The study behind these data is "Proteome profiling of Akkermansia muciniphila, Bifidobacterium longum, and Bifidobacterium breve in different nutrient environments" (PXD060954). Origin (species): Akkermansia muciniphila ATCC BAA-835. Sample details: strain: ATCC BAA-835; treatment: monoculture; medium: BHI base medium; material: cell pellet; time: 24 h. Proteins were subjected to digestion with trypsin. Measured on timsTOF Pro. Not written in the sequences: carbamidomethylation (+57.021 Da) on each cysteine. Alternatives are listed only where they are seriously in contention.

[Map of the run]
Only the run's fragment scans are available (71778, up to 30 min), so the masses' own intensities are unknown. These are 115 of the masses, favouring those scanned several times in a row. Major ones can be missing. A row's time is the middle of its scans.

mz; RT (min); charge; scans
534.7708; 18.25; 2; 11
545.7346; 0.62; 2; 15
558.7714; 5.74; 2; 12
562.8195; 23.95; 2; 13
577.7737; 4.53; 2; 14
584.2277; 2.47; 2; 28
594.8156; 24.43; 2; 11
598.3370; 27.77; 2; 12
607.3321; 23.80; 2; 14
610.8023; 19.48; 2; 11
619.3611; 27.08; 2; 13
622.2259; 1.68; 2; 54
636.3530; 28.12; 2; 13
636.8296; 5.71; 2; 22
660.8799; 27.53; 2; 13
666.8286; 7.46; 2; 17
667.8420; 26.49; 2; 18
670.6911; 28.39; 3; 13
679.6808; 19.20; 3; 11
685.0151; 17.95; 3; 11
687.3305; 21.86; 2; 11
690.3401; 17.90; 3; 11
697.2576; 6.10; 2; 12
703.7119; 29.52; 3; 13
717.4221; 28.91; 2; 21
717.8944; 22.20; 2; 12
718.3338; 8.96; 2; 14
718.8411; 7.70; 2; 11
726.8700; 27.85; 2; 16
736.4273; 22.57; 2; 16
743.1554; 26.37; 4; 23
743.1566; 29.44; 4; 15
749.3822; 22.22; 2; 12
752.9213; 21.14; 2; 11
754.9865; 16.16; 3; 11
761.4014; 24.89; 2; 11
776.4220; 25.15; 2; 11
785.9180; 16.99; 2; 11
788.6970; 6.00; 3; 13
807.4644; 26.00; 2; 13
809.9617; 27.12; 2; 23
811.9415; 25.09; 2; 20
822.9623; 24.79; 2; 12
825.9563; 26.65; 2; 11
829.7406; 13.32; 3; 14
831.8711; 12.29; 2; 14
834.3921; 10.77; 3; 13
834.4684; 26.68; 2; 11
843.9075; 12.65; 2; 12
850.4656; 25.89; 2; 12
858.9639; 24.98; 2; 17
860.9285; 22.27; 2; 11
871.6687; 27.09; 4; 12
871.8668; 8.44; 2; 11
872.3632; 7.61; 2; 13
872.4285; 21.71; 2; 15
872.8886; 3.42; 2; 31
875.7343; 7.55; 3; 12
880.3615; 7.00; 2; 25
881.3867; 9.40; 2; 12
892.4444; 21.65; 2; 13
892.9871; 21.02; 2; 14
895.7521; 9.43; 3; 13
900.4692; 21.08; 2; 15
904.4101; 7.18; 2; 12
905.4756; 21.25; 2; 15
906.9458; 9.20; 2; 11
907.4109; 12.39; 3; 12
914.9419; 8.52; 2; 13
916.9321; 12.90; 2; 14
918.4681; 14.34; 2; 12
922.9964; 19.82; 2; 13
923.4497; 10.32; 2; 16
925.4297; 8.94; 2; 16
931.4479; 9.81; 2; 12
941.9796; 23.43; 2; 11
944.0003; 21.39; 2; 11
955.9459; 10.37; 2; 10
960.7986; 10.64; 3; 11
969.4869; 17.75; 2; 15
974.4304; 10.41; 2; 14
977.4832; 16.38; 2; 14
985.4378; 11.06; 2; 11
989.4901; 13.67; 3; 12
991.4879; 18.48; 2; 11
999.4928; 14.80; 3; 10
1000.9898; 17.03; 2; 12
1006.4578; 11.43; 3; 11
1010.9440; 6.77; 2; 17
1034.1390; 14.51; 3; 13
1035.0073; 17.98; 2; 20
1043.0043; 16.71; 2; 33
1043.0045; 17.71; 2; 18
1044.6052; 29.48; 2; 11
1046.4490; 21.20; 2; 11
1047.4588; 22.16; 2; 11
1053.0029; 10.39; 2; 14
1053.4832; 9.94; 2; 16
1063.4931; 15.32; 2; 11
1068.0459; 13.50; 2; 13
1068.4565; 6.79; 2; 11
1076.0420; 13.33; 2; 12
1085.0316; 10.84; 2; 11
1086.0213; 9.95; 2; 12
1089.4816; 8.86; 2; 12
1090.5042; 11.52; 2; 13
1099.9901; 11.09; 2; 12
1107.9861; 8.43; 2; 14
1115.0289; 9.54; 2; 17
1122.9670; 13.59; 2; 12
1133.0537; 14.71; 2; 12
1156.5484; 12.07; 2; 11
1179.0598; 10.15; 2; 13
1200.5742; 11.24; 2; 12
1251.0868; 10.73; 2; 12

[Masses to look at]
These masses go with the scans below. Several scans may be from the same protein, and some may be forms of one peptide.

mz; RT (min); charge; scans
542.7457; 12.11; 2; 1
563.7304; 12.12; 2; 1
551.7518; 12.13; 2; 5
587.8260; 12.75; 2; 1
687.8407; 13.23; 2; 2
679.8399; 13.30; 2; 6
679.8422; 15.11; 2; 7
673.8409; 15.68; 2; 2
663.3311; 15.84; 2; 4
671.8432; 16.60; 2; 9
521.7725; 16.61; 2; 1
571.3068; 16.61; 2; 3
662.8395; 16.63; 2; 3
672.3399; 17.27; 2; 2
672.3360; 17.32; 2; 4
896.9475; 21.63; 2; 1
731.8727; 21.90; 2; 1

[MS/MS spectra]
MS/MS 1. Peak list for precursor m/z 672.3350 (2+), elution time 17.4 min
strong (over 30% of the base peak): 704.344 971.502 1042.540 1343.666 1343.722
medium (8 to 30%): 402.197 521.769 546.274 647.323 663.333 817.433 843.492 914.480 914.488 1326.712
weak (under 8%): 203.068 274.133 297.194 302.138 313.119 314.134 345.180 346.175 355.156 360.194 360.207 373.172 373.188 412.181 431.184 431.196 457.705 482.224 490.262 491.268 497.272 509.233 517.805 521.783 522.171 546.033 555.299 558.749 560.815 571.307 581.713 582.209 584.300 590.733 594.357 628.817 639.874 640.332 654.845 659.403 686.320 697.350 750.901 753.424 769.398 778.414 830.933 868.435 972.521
Annotation:
360.194 → y3+ +NAR
546.274 → y4+ +W
647.323 → y5+ +T
704.344 → y6+ +G
817.433 → y7+ +L
914.488 → y8+ +P
971.502 → y9+ +G
1042.540 → y10+ +A
521.769 → y10++
571.307 → y11++ +V
628.817 → y12++ +N[+0.9840]
203.068 → b2+ +SN[+0.9840]
302.138 → b3+ +V
373.172 → b4+ +A
640.332 → b7+ +GPL
697.350 → b8+ +G
355.156 → b4-H2O+
412.181 → b5-H2O+
509.233 → b6-H2O+
663.333 → parent-H2O++
1343.666 → parent+
Peptide call: SN[+0.9840]VAGPLGTWNAR (confidence 0.99)
Source protein: Outer membrane autotransporter barrel domain protein (Amuc_0687, B2UPY9)

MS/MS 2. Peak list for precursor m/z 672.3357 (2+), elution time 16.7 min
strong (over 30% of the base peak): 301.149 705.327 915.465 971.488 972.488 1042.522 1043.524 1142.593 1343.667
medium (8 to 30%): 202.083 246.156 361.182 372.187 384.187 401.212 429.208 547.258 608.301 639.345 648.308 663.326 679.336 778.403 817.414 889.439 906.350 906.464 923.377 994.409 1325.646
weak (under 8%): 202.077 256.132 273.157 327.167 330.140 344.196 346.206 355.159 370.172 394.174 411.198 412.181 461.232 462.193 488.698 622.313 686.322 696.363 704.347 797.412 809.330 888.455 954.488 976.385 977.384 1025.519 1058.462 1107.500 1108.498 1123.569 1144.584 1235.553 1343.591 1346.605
Annotation:
246.156 → y2+ +AR
361.182 → y3+ +N[+0.9840]
547.258 → y4+ +W
648.308 → y5+ +T
705.327 → y6+ +G
915.465 → y8+ +PL
972.488 → y9+ +G
1043.524 → y10+ +A
1142.593 → y11+ +V
202.083 → b2+ +SN
301.149 → b3+ +V
372.187 → b4+ +A
429.208 → b5+ +G
639.345 → b7+ +PL
696.363 → b8+ +G
797.412 → b9+ +T
1025.519 → y10-H2O+
355.159 → b4-NH3+
411.198 → b5-H2O+
412.181 → b5-NH3+
622.313 → b7-NH3+
679.336 → b8-NH3+
273.157 → a3+
401.212 → a5+
663.326 → parent-H2O++
1343.667 → parent+
Peptide call: SNVAGPLGTWN[+0.9840]AR (confidence 0.99)
Source protein: Outer membrane autotransporter barrel domain protein (Amuc_0687, B2UPY9)

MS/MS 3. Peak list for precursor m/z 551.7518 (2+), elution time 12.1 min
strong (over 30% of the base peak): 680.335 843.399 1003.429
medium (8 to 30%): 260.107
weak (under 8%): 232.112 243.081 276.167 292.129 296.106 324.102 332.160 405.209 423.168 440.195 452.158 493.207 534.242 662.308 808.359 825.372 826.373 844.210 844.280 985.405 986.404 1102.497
Annotation:
276.167 → y2+ +TR
405.209 → y3+ +E
680.335 → y5+ +QF
843.399 → y6+ +Y
1003.429 → y7+ +C
260.107 → b2+ +VC
423.168 → b3+ +Y
332.160 → y5-NH3++
826.373 → y6-NH3+
986.404 → y7-NH3+
493.207 → y7-H2O++
232.112 → a2+
1102.497 → parent+
292.129 → internal YQ
296.106 → internal CY-CO
324.102 → internal CY
452.158 → internal CYQ
Peptide call: VCYQFETR (confidence 0.99)
Source protein: Outer membrane autotransporter barrel domain protein (Amuc_0687, B2UPY9)

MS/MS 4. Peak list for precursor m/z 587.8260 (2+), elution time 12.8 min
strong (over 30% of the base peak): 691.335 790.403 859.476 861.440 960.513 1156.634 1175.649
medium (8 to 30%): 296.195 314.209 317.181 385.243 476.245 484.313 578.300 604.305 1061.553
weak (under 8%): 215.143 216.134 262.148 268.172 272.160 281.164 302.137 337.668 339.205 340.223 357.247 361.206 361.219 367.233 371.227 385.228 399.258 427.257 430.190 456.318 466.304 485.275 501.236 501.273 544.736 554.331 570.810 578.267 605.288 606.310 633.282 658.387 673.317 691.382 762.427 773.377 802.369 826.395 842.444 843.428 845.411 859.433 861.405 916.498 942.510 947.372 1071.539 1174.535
Annotation:
262.148 → y2+ +SR
361.219 → y3+ +V
476.245 → y4+ +D
604.305 → y5+ +Q
691.335 → y6+ +S
790.403 → y7+ +V
861.440 → y8+ +A
960.513 → y9+ +V
1061.553 → y10+ +T
314.209 → b3+ +LTV
385.243 → b4+ +A
484.313 → b5+ +V
673.317 → y6-H2O+
773.377 → y7-NH3+
843.428 → y8-H2O+
942.510 → y9-H2O+
296.195 → b3-H2O+
367.233 → b4-H2O+
466.304 → b5-H2O+
357.247 → a4+
456.318 → a5+
272.160 → internal TVA
371.227 → internal TVAV
430.190 → internal VSQD
Peptide call: LTVAVSQDVSR (confidence 0.99)
Source protein: Outer membrane autotransporter barrel domain protein (Amuc_0687, B2UPY9)

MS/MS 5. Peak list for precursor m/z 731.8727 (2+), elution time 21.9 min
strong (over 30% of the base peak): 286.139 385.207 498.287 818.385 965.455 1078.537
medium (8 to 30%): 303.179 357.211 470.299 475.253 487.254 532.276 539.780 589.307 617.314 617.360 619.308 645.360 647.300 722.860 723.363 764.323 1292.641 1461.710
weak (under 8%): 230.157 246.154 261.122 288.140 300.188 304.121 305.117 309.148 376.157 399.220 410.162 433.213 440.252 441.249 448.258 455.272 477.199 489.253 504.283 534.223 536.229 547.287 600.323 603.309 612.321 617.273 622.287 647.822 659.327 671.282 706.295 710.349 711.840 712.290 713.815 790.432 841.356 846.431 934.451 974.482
Annotation:
246.154 → y2+ +AR
303.179 → y3+ +G
489.253 → y4+ +W
617.314 → y5+ +Q
818.385 → y7+ +SN
965.455 → y8+ +F
1078.537 → y9+ +L
539.780 → y9++
589.307 → y10++ +V
1292.641 → y11+ +D
286.139 → b3+ +GID
385.207 → b4+ +V
498.287 → b5+ +L
645.360 → b6+ +F
846.431 → b8+ +SN
974.482 → b9+ +Q
357.211 → a4+
470.299 → a5+
617.360 → a6+
722.860 → parent-H2O++
723.363 → parent-NH3++
475.253 → internal DVLF
Peptide call: GIDVLFSNQWGAR (confidence 0.99)
Source protein: Outer membrane autotransporter barrel domain protein (Amuc_0687, B2UPY9)

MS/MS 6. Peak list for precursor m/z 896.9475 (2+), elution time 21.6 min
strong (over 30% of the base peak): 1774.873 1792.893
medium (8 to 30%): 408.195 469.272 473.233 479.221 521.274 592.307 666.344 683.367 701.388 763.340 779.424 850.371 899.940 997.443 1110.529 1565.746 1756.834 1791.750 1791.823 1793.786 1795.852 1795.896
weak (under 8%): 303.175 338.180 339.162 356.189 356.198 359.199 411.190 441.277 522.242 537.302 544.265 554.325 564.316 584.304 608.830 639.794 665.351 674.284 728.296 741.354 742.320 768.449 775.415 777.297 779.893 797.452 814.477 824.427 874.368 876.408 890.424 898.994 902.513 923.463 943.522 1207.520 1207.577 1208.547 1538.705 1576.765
Annotation:
303.175 → y3+ +GAR
763.340 → y6+ +NQW[+31.9898]
850.371 → y7+ +S
997.443 → y8+ +F
1110.529 → y9+ +L
1565.746 → y14+
356.189 → b4+
469.272 → b5+ +I
584.304 → b6+ +D
683.367 → b7+ +V
943.522 → b9+ +LF
338.180 → b4-H2O+
339.162 → b4-NH3+
665.351 → b7-H2O+
666.344 → b7-NH3+
779.424 → b8-NH3+
441.277 → a5+
1792.893 → parent+
Peptide call: LNAGIDVLFSNQW[+31.9898]GAR (confidence 0.85) / none of these (confidence 0.15)
Source protein: Outer membrane autotransporter barrel domain protein (Amuc_0687, B2UPY9)

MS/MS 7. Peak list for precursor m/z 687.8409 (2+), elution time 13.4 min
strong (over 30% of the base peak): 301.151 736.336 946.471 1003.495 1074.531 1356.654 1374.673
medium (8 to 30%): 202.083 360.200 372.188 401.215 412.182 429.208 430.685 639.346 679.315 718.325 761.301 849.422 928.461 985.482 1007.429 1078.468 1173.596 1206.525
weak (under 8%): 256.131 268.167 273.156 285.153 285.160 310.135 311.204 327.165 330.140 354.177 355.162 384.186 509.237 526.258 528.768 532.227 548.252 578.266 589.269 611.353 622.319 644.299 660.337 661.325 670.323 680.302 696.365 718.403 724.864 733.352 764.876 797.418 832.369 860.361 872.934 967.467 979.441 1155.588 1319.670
Relative to scan 2, the neutral mass is about 31.01 Da heavier. The peaks in common include scan 2's b2+, b3+, b4+, b5+, b7+, b8+ and b9+. Moved by the same mass: scan 2's y4+ to 578.266, y5+ to 679.315, y6+ to 736.336, y8+ to 946.471, y9+ to 1003.495.
Annotation:
360.200 → y3+ +NAR
578.266 → y4+ +W[+31.9898]
679.315 → y5+ +T
736.336 → y6+ +G
849.422 → y7+ +L
946.471 → y8+ +P
1003.495 → y9+ +G
1074.531 → y10+ +A
1173.596 → y11+ +V
202.083 → b2+ +SN
301.151 → b3+ +V
372.188 → b4+ +A
429.208 → b5+ +G
526.258 → b6+ +P
639.346 → b7+ +L
696.365 → b8+ +G
797.418 → b9+ +T
718.325 → y6-H2O+
928.461 → y8-H2O+
985.482 → y9-H2O+
528.768 → y10-H2O++
1155.588 → y11-H2O+
354.177 → b4-H2O+
355.162 → b4-NH3+
412.182 → b5-NH3+
509.237 → b6-NH3+
622.319 → b7-NH3+
273.156 → a3+
401.215 → a5+
611.353 → a7+
1374.673 → parent+
268.167 → internal GPL
285.153 → internal NVA
Peptide call: SNVAGPLGTW[+31.9898]NAR (confidence 0.90)
Source protein: Outer membrane autotransporter barrel domain protein (Amuc_0687, B2UPY9)

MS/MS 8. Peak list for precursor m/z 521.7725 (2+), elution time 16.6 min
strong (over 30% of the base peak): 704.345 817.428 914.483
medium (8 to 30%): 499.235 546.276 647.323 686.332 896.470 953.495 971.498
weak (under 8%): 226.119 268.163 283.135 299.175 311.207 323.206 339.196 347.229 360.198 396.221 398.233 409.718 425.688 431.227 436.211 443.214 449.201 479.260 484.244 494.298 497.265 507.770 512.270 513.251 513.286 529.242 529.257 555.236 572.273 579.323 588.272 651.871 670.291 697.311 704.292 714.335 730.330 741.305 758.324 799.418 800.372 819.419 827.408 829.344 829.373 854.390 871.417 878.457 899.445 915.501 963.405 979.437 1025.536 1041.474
Relative to scan 1, the neutral mass is about 301.12 Da lighter. The peaks in common include scan 1's y3+, y4+, y5+, y6+, y7+, y8+ and y9+. Moved by the same mass: that scan's b8+ to 396.221 (b5+ here).
Annotation:
360.198 → y3+ +NAR
546.276 → y4+ +W
647.323 → y5+ +T
704.345 → y6+ +G
817.428 → y7+ +L
914.483 → y8+ +P
971.498 → y9+ +G
226.119 → b3+ +AGP
396.221 → b5+ +LG
497.265 → b6+ +T
529.257 → y4-NH3+
686.332 → y6-H2O+
799.418 → y7-H2O+
896.470 → y8-H2O+
953.495 → y9-H2O+
479.260 → b6-H2O+
268.163 → internal GPL
Peptide call: AGPLGTWNAR (confidence 0.99)
Source protein: Outer membrane autotransporter barrel domain protein (Amuc_0687, B2UPY9)

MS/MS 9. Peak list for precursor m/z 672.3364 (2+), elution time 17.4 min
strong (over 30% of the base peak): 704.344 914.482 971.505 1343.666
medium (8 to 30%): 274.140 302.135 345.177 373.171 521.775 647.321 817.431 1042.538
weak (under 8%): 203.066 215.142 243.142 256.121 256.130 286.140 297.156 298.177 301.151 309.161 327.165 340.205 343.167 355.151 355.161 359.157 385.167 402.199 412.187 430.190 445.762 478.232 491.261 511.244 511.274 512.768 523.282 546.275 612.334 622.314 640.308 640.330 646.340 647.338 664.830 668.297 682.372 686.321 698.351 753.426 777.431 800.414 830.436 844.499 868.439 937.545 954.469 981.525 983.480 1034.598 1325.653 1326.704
The same precursor as scan 1 and at about the same time. Shared peaks include scan 1's y4+, y5+, y6+, y7+, y8+, y9+, y10+ and y10++.
Annotation:
546.275 → y4+
647.321 → y5+ +T
704.344 → y6+ +G
817.431 → y7+ +L
914.482 → y8+ +P
971.505 → y9+ +G
1042.538 → y10+ +A
521.775 → y10++
203.066 → b2+ +SN[+0.9840]
302.135 → b3+ +V
373.171 → b4+ +A
430.190 → b5+ +G
640.330 → b7+ +PL
343.167 → y3-NH3+
800.414 → y7-NH3+
954.469 → y9-NH3+
512.768 → y10-H2O++
355.161 → b4-H2O+
412.187 → b5-H2O+
622.314 → b7-H2O+
274.140 → a3+
345.177 → a4+
402.199 → a5+
612.334 → a7+
1343.666 → parent+
286.140 → internal N[+0.9840]VA
Peptide call: SN[+0.9840]VAGPLGTWNAR (confidence 0.98)
Source protein: Outer membrane autotransporter barrel domain protein (Amuc_0687, B2UPY9)

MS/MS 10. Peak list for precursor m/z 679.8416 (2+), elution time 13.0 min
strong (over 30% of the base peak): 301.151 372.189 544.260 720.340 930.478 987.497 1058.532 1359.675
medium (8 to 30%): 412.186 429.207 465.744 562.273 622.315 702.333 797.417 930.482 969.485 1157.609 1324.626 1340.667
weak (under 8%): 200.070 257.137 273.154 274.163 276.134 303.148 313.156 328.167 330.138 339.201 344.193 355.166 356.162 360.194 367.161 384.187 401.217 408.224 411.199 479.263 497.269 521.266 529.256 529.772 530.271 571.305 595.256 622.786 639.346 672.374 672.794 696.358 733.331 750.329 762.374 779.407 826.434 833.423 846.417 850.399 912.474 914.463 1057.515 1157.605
Against scan 2, the neutral mass is about 15.01 Da heavier. The peaks in common include that scan's b3+, b4+, b5+, b7+, b8+ and b9+. Shifted by that mass: that scan's y4+ to 562.273, y6+ to 720.340, y8+ to 930.478, y9+ to 987.497, y10+ to 1058.532.
Annotation:
360.194 → y3+ +NAR
562.273 → y4+ +W[+15.9949]
720.340 → y6+ +GT
833.423 → y7+ +L
930.478 → y8+ +P
465.744 → y8++
987.497 → y9+ +G
1058.532 → y10+ +A
529.772 → y10++
1157.605 → y11+ +V
301.151 → b3+ +SNV
372.189 → b4+ +A
429.207 → b5+ +G
639.346 → b7+ +PL
696.358 → b8+ +G
797.417 → b9+ +T
544.260 → y4-H2O+
702.333 → y6-H2O+
912.474 → y8-H2O+
969.485 → y9-H2O+
521.266 → y10-NH3++
355.166 → b4-NH3+
411.199 → b5-H2O+
412.186 → b5-NH3+
622.315 → b7-NH3+
779.407 → b9-H2O+
273.154 → a3+
344.193 → a4+
339.201 → internal AGPL
530.271 → y10++ 13C
Peptide call: SNVAGPLGTW[+15.9949]NAR (confidence 0.90)
Source protein: Outer membrane autotransporter barrel domain protein (Amuc_0687, B2UPY9)

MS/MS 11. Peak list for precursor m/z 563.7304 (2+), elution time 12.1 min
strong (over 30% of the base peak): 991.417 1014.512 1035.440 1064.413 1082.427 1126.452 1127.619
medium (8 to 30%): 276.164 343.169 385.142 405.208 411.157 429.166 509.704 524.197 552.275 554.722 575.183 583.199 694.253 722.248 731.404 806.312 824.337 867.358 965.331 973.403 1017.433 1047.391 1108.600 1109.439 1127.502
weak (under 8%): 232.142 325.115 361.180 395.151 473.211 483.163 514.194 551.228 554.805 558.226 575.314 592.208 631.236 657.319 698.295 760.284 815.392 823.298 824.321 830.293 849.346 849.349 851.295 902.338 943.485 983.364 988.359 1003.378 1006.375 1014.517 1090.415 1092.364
Annotation:
276.164 → y2+ +TR
429.166 → y3+ +E[+23.9581]
867.358 → y6+ +YQF
514.194 → y7++ +C
551.228 → b4+
698.295 → b5+ +F
851.295 → b6+ +E[+23.9581]
411.157 → y3-H2O+
558.226 → y4-H2O+
849.346 → y6-H2O+
823.298 → a6+
554.722 → parent-H2O++
1126.452 → parent+
Peptide call: VCYQFETR, carrying an aluminium ion in place of three protons (+23.958 Da) at an undetermined site (confidence 0.40) / none of these (confidence 0.60)
Source protein: Outer membrane autotransporter barrel domain protein (Amuc_0687, B2UPY9), if the peptide is right

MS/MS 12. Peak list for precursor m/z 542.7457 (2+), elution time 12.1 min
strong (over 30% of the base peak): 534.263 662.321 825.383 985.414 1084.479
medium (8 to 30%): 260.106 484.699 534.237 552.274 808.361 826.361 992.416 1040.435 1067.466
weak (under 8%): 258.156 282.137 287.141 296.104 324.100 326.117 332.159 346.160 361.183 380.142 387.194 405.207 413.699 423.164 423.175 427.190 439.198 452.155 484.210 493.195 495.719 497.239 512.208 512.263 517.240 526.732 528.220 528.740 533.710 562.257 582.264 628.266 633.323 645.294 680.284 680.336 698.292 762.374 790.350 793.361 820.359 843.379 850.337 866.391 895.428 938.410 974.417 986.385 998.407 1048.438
Annotation: none
Peptide call: unknown

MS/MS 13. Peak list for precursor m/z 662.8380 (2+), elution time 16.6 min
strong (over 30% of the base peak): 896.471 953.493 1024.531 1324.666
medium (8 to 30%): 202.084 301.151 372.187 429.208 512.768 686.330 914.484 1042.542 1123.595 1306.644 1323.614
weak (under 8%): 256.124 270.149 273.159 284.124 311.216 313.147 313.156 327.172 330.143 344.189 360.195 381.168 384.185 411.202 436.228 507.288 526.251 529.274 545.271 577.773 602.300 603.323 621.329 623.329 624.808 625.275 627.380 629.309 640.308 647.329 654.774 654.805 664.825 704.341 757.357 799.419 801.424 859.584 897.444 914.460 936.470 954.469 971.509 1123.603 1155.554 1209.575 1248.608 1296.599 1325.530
Annotation: none
Peptide call: no peptide assigned

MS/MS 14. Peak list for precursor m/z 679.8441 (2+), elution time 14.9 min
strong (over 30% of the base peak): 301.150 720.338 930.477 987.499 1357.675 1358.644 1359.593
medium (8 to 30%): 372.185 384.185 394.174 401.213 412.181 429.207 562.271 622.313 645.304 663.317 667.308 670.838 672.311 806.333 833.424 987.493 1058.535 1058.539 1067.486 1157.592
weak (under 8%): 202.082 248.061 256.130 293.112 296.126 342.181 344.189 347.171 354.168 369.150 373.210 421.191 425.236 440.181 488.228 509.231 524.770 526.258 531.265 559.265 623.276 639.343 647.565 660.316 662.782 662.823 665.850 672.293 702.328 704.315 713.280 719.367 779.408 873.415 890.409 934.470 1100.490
Same precursor as scan 10, but 2 min later. Shared peaks include scan 10's b7+, y4+, y6+, y7+, y8+, y9+, y10+ and y11+.
Annotation:
562.271 → y4+
663.317 → y5+ +T
720.338 → y6+ +G
833.424 → y7+ +L
930.477 → y8+ +P
987.499 → y9+ +G
1058.539 → y10+ +A
1157.592 → y11+ +V
202.082 → b2+ +SN
301.150 → b3+ +V
372.185 → b4+ +A
429.207 → b5+ +G
526.258 → b6+ +P
639.343 → b7+ +L
645.304 → y5-H2O+
702.328 → y6-H2O+
412.181 → b5-NH3+
509.231 → b6-NH3+
622.313 → b7-NH3+
779.408 → b9-H2O+
344.189 → a4+
401.213 → a5+
670.838 → parent-H2O++
Peptide call: SNVAGPLGTW[+15.9949]NAR (confidence 0.70) / none of these (confidence 0.30)
Source protein: Outer membrane autotransporter barrel domain protein (Amuc_0687, B2UPY9), if the peptide is right

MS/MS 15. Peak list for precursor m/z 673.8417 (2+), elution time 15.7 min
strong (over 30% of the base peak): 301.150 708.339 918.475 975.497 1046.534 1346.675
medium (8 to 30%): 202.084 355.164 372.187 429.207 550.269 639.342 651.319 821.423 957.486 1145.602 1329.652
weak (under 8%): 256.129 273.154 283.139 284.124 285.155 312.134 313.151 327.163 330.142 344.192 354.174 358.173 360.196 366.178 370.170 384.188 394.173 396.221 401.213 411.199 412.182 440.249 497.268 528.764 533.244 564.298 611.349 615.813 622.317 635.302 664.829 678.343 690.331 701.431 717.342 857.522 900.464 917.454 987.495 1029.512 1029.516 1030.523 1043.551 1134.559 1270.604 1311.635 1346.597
Compared with scan 2, the neutral mass is about 3.01 Da heavier. Recurring here: that scan's b2+, b3+, b4+, b5+ and b7+. Shifted by that mass: that scan's y4+ to 550.269, y5+ to 651.319, y6+ to 708.339, y8+ to 918.475, y9+ to 975.497.
Annotation:
360.196 → y3+ +NAR
550.269 → y4+ +W[+3.9949]
651.319 → y5+ +T
708.339 → y6+ +G
821.423 → y7+ +L
918.475 → y8+ +P
975.497 → y9+ +G
1046.534 → y10+ +A
1145.602 → y11+ +V
202.084 → b2+ +SN
301.150 → b3+ +V
372.187 → b4+ +A
429.207 → b5+ +G
639.342 → b7+ +PL
987.495 → b10+ +GTW[+3.9949]
533.244 → y4-NH3+
690.331 → y6-H2O+
900.464 → y8-H2O+
957.486 → y9-H2O+
1029.512 → y10-NH3+
564.298 → y11-H2O++
283.139 → b3-H2O+
284.124 → b3-NH3+
354.174 → b4-H2O+
355.164 → b4-NH3+
411.199 → b5-H2O+
412.182 → b5-NH3+
622.317 → b7-NH3+
273.154 → a3+
344.192 → a4+
401.213 → a5+
611.349 → a7+
664.829 → parent-H2O++
1346.675 → parent+
285.155 → internal NVA
1030.523 → y10-NH3+ 13C
Peptide call: SNVAGPLGTW[+3.9949]NAR (confidence 0.90)
Source protein: Outer membrane autotransporter barrel domain protein (Amuc_0687, B2UPY9)

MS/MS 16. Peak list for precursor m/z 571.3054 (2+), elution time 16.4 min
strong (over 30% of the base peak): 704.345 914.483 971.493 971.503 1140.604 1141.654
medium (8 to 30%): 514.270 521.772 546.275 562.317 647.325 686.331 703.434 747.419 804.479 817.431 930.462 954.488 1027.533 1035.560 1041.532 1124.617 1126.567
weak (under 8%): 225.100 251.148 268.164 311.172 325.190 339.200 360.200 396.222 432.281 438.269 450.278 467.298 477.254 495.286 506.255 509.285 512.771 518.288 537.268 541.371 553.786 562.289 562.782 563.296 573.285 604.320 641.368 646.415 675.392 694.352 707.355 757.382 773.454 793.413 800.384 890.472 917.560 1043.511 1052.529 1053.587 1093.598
Compared with scan 8, this peptide measures about 99.07 Da heavier. Shared peaks include that scan's y3+, y4+, y5+, y6+, y7+, y8+ and y9+. Moved by the same mass: scan 8's b3+ to 325.190 (b4+ here), b5+ to 495.286 (b6+ here).
Annotation:
360.200 → y3+ +NAR
546.275 → y4+ +W
647.325 → y5+ +T
704.345 → y6+ +G
817.431 → y7+ +L
914.483 → y8+ +P
971.503 → y9+ +G
521.772 → y10++ +A
325.190 → b4+
438.269 → b5+ +L
495.286 → b6+ +G
686.331 → y6-H2O+
477.254 → y9-H2O++
512.771 → y10-H2O++
467.298 → a6+
268.164 → internal GPL
339.200 → internal AGPL
Peptide call: VAGPLGTWNAR (confidence 0.99)
Source protein: Outer membrane autotransporter barrel domain protein (Amuc_0687, B2UPY9)

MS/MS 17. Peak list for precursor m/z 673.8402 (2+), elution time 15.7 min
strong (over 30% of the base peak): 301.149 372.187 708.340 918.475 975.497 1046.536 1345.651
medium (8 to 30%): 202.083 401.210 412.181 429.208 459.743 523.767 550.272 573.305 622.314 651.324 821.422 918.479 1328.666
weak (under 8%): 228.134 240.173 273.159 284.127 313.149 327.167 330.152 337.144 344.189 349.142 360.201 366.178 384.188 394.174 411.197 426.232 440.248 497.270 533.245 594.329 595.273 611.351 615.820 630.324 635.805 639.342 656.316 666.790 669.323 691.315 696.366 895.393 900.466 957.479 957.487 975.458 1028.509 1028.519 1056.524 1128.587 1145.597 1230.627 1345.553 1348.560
Same precursor as scan 15 and at about the same time. The peaks in common include scan 15's y4+, y5+, y6+, y7+, y8+, y9+, y10+ and y11+.
Annotation:
360.201 → y3+ +NAR
550.272 → y4+ +W[+3.9949]
651.324 → y5+ +T
708.340 → y6+ +G
821.422 → y7+ +L
918.479 → y8+ +P
459.743 → y8++
975.497 → y9+ +G
1046.536 → y10+ +A
523.767 → y10++
1145.597 → y11+ +V
573.305 → y11++
630.324 → y12++ +N
202.083 → b2+ +SN
301.149 → b3+ +V
372.187 → b4+ +A
429.208 → b5+ +G
639.342 → b7+ +PL
696.366 → b8+ +G
533.245 → y4-NH3+
691.315 → y6-NH3+
900.466 → y8-H2O+
957.487 → y9-H2O+
1028.519 → y10-H2O+
1128.587 → y11-NH3+
284.127 → b3-NH3+
411.197 → b5-H2O+
412.181 → b5-NH3+
622.314 → b7-NH3+
401.210 → a5+
611.351 → a7+
228.134 → internal VAG
Peptide call: SNVAGPLGTW[+3.9949]NAR (confidence 0.90)
Source protein: Outer membrane autotransporter barrel domain protein (Amuc_0687, B2UPY9)

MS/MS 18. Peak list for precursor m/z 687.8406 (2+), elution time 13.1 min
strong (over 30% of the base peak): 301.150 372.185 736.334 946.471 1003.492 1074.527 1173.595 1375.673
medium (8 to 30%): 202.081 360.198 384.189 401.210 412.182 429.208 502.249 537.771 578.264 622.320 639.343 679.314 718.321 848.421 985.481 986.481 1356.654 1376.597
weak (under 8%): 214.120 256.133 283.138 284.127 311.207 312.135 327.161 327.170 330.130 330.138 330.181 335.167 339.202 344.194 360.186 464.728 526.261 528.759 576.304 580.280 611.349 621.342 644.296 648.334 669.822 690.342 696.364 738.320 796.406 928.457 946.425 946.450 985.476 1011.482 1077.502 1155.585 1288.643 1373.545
The same precursor as scan 7 and at about the same time. The peaks in common include scan 7's y3+, y4+, y5+, y6+, y8+, y9+, y10+ and y11+.
Annotation:
360.198 → y3+ +NAR
578.264 → y4+ +W[+31.9898]
679.314 → y5+ +T
736.334 → y6+ +G
946.471 → y8+ +PL
1003.492 → y9+ +G
502.249 → y9++
1074.527 → y10+ +A
537.771 → y10++
1173.595 → y11+ +V
202.081 → b2+ +SN
301.150 → b3+ +V
372.185 → b4+ +A
429.208 → b5+ +G
526.261 → b6+ +P
639.343 → b7+ +L
696.364 → b8+ +G
718.321 → y6-H2O+
928.457 → y8-H2O+
464.728 → y8-H2O++
985.481 → y9-H2O+
528.759 → y10-H2O++
1155.585 → y11-H2O+
283.138 → b3-H2O+
412.182 → b5-NH3+
622.320 → b7-NH3+
344.194 → a4+
401.210 → a5+
611.349 → a7+
339.202 → internal AGPL
986.481 → y9-H2O+ 13C
Peptide call: SNVAGPLGTW[+31.9898]NAR (confidence 0.90)
Source protein: Outer membrane autotransporter barrel domain protein (Amuc_0687, B2UPY9)

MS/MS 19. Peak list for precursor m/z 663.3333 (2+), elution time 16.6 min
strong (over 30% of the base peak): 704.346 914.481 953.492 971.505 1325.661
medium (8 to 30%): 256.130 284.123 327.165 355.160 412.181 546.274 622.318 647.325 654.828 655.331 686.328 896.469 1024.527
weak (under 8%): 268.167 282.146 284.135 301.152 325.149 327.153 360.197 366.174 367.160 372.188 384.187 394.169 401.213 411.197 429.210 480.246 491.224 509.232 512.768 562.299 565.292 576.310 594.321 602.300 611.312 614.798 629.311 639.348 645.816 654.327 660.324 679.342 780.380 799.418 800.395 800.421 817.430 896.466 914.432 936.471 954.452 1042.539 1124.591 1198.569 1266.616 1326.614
Relative to scan 1, this peptide measures about 18.00 Da lighter. Recurring here: that scan's y3+, y4+, y5+, y6+, y7+, y8+, y9+ and y10+. Moved by the same mass: scan 1's b4+ to 355.160, b7+ to 622.318, b8+ to 679.342.
Annotation:
360.197 → y3+ +NAR
546.274 → y4+ +W
647.325 → y5+ +T
704.346 → y6+ +G
817.430 → y7+ +L
914.481 → y8+ +P
971.505 → y9+ +G
1042.539 → y10+ +A
284.123 → b3+ +SN[-17.0265]V
355.160 → b4+ +A
412.181 → b5+ +G
509.232 → b6+ +P
622.318 → b7+ +L
679.342 → b8+ +G
780.380 → b9+ +T
629.311 → y5-H2O+
686.328 → y6-H2O+
799.418 → y7-H2O+
800.395 → y7-NH3+
896.469 → y8-H2O+
953.492 → y9-H2O+
1024.527 → y10-H2O+
512.768 → y10-H2O++
1124.591 → y11-NH3+
562.299 → y11-H2O++
394.169 → b5-H2O+
491.224 → b6-H2O+
256.130 → a3+
327.165 → a4+
384.187 → a5+
594.321 → a7+
654.327 → parent-H2O++
1325.661 → parent+
325.149 → internal N[-17.0265]VAG
654.828 → parent-H2O++ 13C
655.331 → parent-H2O++ 13C2
800.421 → y7-H2O+ 13C
Peptide call: SN[-17.0265]VAGPLGTWNAR (confidence 0.65) / none of these (confidence 0.35)
Source protein: Outer membrane autotransporter barrel domain protein (Amuc_0687, B2UPY9), if the peptide is right

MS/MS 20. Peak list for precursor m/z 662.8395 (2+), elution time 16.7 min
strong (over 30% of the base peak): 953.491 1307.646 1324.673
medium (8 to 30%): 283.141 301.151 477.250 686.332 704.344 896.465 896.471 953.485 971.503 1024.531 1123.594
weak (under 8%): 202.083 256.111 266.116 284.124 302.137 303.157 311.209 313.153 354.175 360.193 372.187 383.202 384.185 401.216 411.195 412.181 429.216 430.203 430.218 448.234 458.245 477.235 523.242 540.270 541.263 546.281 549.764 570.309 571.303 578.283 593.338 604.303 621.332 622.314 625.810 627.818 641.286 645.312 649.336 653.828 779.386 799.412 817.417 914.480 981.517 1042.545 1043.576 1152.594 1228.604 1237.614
Annotation: none
Peptide call: unknown

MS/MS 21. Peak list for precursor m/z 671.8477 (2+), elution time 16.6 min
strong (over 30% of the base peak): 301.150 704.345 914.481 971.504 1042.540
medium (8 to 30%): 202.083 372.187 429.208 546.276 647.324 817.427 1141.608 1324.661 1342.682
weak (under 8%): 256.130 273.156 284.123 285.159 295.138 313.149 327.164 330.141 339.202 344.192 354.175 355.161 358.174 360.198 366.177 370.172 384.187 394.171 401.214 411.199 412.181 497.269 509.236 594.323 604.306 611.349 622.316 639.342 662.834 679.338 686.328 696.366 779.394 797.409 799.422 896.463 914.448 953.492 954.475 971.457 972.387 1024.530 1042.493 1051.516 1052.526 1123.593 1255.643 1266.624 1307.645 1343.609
Relative to scan 1, this peptide measures about 0.97 Da lighter. Shared peaks include that scan's y3+, y4+, y5+, y6+, y7+, y8+, y9+ and y10+. Shifted by that mass: that scan's b4+ to 372.187, b7+ to 639.342, b8+ to 696.366.
Annotation:
360.198 → y3+ +NAR
546.276 → y4+ +W
647.324 → y5+ +T
704.345 → y6+ +G
817.427 → y7+ +L
914.481 → y8+ +P
971.504 → y9+ +G
1042.540 → y10+ +A
1141.608 → y11+ +V
1255.643 → y12+ +N
202.083 → b2+ +SN
301.150 → b3+ +V
372.187 → b4+ +A
429.208 → b5+ +G
639.342 → b7+ +PL
696.366 → b8+ +G
797.409 → b9+ +T
799.422 → y7-H2O+
896.463 → y8-H2O+
953.492 → y9-H2O+
954.475 → y9-NH3+
1024.530 → y10-H2O+
1123.593 → y11-H2O+
284.123 → b3-NH3+
354.175 → b4-H2O+
355.161 → b4-NH3+
411.199 → b5-H2O+
412.181 → b5-NH3+
509.236 → b6-NH3+
622.316 → b7-NH3+
679.338 → b8-NH3+
273.156 → a3+
344.192 → a4+
401.214 → a5+
611.349 → a7+
662.834 → parent-H2O++
1342.682 → parent+
339.202 → internal AGPL
Peptide call: SNVAGPLGTWNAR (confidence 0.99)
Source protein: Outer membrane autotransporter barrel domain protein (Amuc_0687, B2UPY9)

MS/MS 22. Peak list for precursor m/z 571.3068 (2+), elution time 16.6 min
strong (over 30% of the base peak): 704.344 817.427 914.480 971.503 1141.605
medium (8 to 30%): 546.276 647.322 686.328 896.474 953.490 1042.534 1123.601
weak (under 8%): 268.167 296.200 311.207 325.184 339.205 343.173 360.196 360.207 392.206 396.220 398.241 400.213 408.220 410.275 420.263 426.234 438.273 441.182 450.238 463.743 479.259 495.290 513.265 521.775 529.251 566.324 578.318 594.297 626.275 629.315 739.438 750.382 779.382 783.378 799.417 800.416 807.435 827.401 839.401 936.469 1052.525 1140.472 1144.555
Same precursor as scan 16 and at about the same time. Recurring here: scan 16's y3+, y4+, y5+, y6+, y7+, y8+, y9+ and y10++.
Annotation:
360.196 → y3+ +NAR
546.276 → y4+ +W
647.322 → y5+ +T
704.344 → y6+ +G
817.427 → y7+ +L
914.480 → y8+ +P
971.503 → y9+ +G
1042.534 → y10+ +A
521.775 → y10++
325.184 → b4+
438.273 → b5+ +L
495.290 → b6+ +G
343.173 → y3-NH3+
529.251 → y4-NH3+
629.315 → y5-H2O+
686.328 → y6-H2O+
799.417 → y7-H2O+
400.213 → y7-H2O++
953.490 → y9-H2O+
513.265 → y10-NH3++
420.263 → b5-H2O+
410.275 → a5+
1141.605 → parent+
268.167 → internal GPL
Peptide call: VAGPLGTWNAR (confidence 0.99)
Source protein: Outer membrane autotransporter barrel domain protein (Amuc_0687, B2UPY9)

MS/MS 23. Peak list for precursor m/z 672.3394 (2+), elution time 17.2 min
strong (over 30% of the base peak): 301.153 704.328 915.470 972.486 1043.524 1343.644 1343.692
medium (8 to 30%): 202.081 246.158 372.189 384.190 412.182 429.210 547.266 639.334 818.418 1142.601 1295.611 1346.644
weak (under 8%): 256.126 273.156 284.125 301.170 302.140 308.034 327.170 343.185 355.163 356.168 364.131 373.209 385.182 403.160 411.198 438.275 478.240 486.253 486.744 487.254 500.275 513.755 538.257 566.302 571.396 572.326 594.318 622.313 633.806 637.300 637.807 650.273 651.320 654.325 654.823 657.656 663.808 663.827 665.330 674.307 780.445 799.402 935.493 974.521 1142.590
Same precursor as scan 2 and at about the same time. Shared peaks include scan 2's b5+, b7+, y2+, y4+, y8+, y9+, y10+ and y11+.
Annotation:
246.158 → y2+ +AR
547.266 → y4+ +WN[+0.9840]
818.418 → y7+ +LGT
915.470 → y8+ +P
972.486 → y9+ +G
486.744 → y9++
1043.524 → y10+ +A
1142.601 → y11+ +V
202.081 → b2+ +SN
301.153 → b3+ +V
372.189 → b4+ +A
429.210 → b5+ +G
639.334 → b7+ +PL
478.240 → y9-NH3++
513.755 → y10-NH3++
284.125 → b3-NH3+
355.163 → b4-NH3+
411.198 → b5-H2O+
412.182 → b5-NH3+
622.313 → b7-NH3+
273.156 → a3+
663.827 → parent-NH3++
403.160 → internal TWN[+0.9840]
Peptide call: SNVAGPLGTWN[+0.9840]AR (confidence 0.95)
Source protein: Outer membrane autotransporter barrel domain protein (Amuc_0687, B2UPY9)

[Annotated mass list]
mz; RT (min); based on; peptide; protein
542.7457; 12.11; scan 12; unassigned; -
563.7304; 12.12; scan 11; VCYQFETR with an aluminium ion in place of three protons (+23.958 Da); the site is not settled (only a guess); Outer membrane autotransporter barrel domain protein (B2UPY9), if the peptide is right
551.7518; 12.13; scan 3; VCYQFETR; Outer membrane autotransporter barrel domain protein (B2UPY9)
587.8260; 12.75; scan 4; LTVAVSQDVSR; Outer membrane autotransporter barrel domain protein (B2UPY9)
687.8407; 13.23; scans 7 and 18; SNVAGPLGTW[+31.9898]NAR; Outer membrane autotransporter barrel domain protein (B2UPY9)
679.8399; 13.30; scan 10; SNVAGPLGTW[+15.9949]NAR; Outer membrane autotransporter barrel domain protein (B2UPY9)
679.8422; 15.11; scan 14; SNVAGPLGTW[+15.9949]NAR (uncertain); Outer membrane autotransporter barrel domain protein (B2UPY9), if the peptide is right
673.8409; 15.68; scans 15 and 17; SNVAGPLGTW[+3.9949]NAR; Outer membrane autotransporter barrel domain protein (B2UPY9)
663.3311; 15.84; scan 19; SN[-17.0265]VAGPLGTWNAR (uncertain); Outer membrane autotransporter barrel domain protein (B2UPY9), if the peptide is right
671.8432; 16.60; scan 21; SNVAGPLGTWNAR; Outer membrane autotransporter barrel domain protein (B2UPY9)
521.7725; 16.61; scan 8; AGPLGTWNAR; Outer membrane autotransporter barrel domain protein (B2UPY9)
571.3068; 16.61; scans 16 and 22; VAGPLGTWNAR; Outer membrane autotransporter barrel domain protein (B2UPY9)
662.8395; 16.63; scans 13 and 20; unassigned; -
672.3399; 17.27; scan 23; SNVAGPLGTWN[+0.9840]AR; Outer membrane autotransporter barrel domain protein (B2UPY9)
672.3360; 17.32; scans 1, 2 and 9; SNVAGPLGTWN[+0.9840]AR; Outer membrane autotransporter barrel domain protein (B2UPY9)
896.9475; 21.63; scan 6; LNAGIDVLFSNQW[+31.9898]GAR; Outer membrane autotransporter barrel domain protein (B2UPY9)
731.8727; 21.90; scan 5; GIDVLFSNQWGAR; Outer membrane autotransporter barrel domain protein (B2UPY9)

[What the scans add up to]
- Scans 1, 2, 3, 4, 5, 6, 7, 8, 9, 10, 15, 16, 17, 18, 21, 22 and 23: 7 peptides of Outer membrane autotransporter barrel domain protein (Amuc_0687, B2UPY9). These scans cover residues 967-977, 982-994 and 1005-1028 of its 1044 residues. Scans 11, 14 and 19 may belong here too.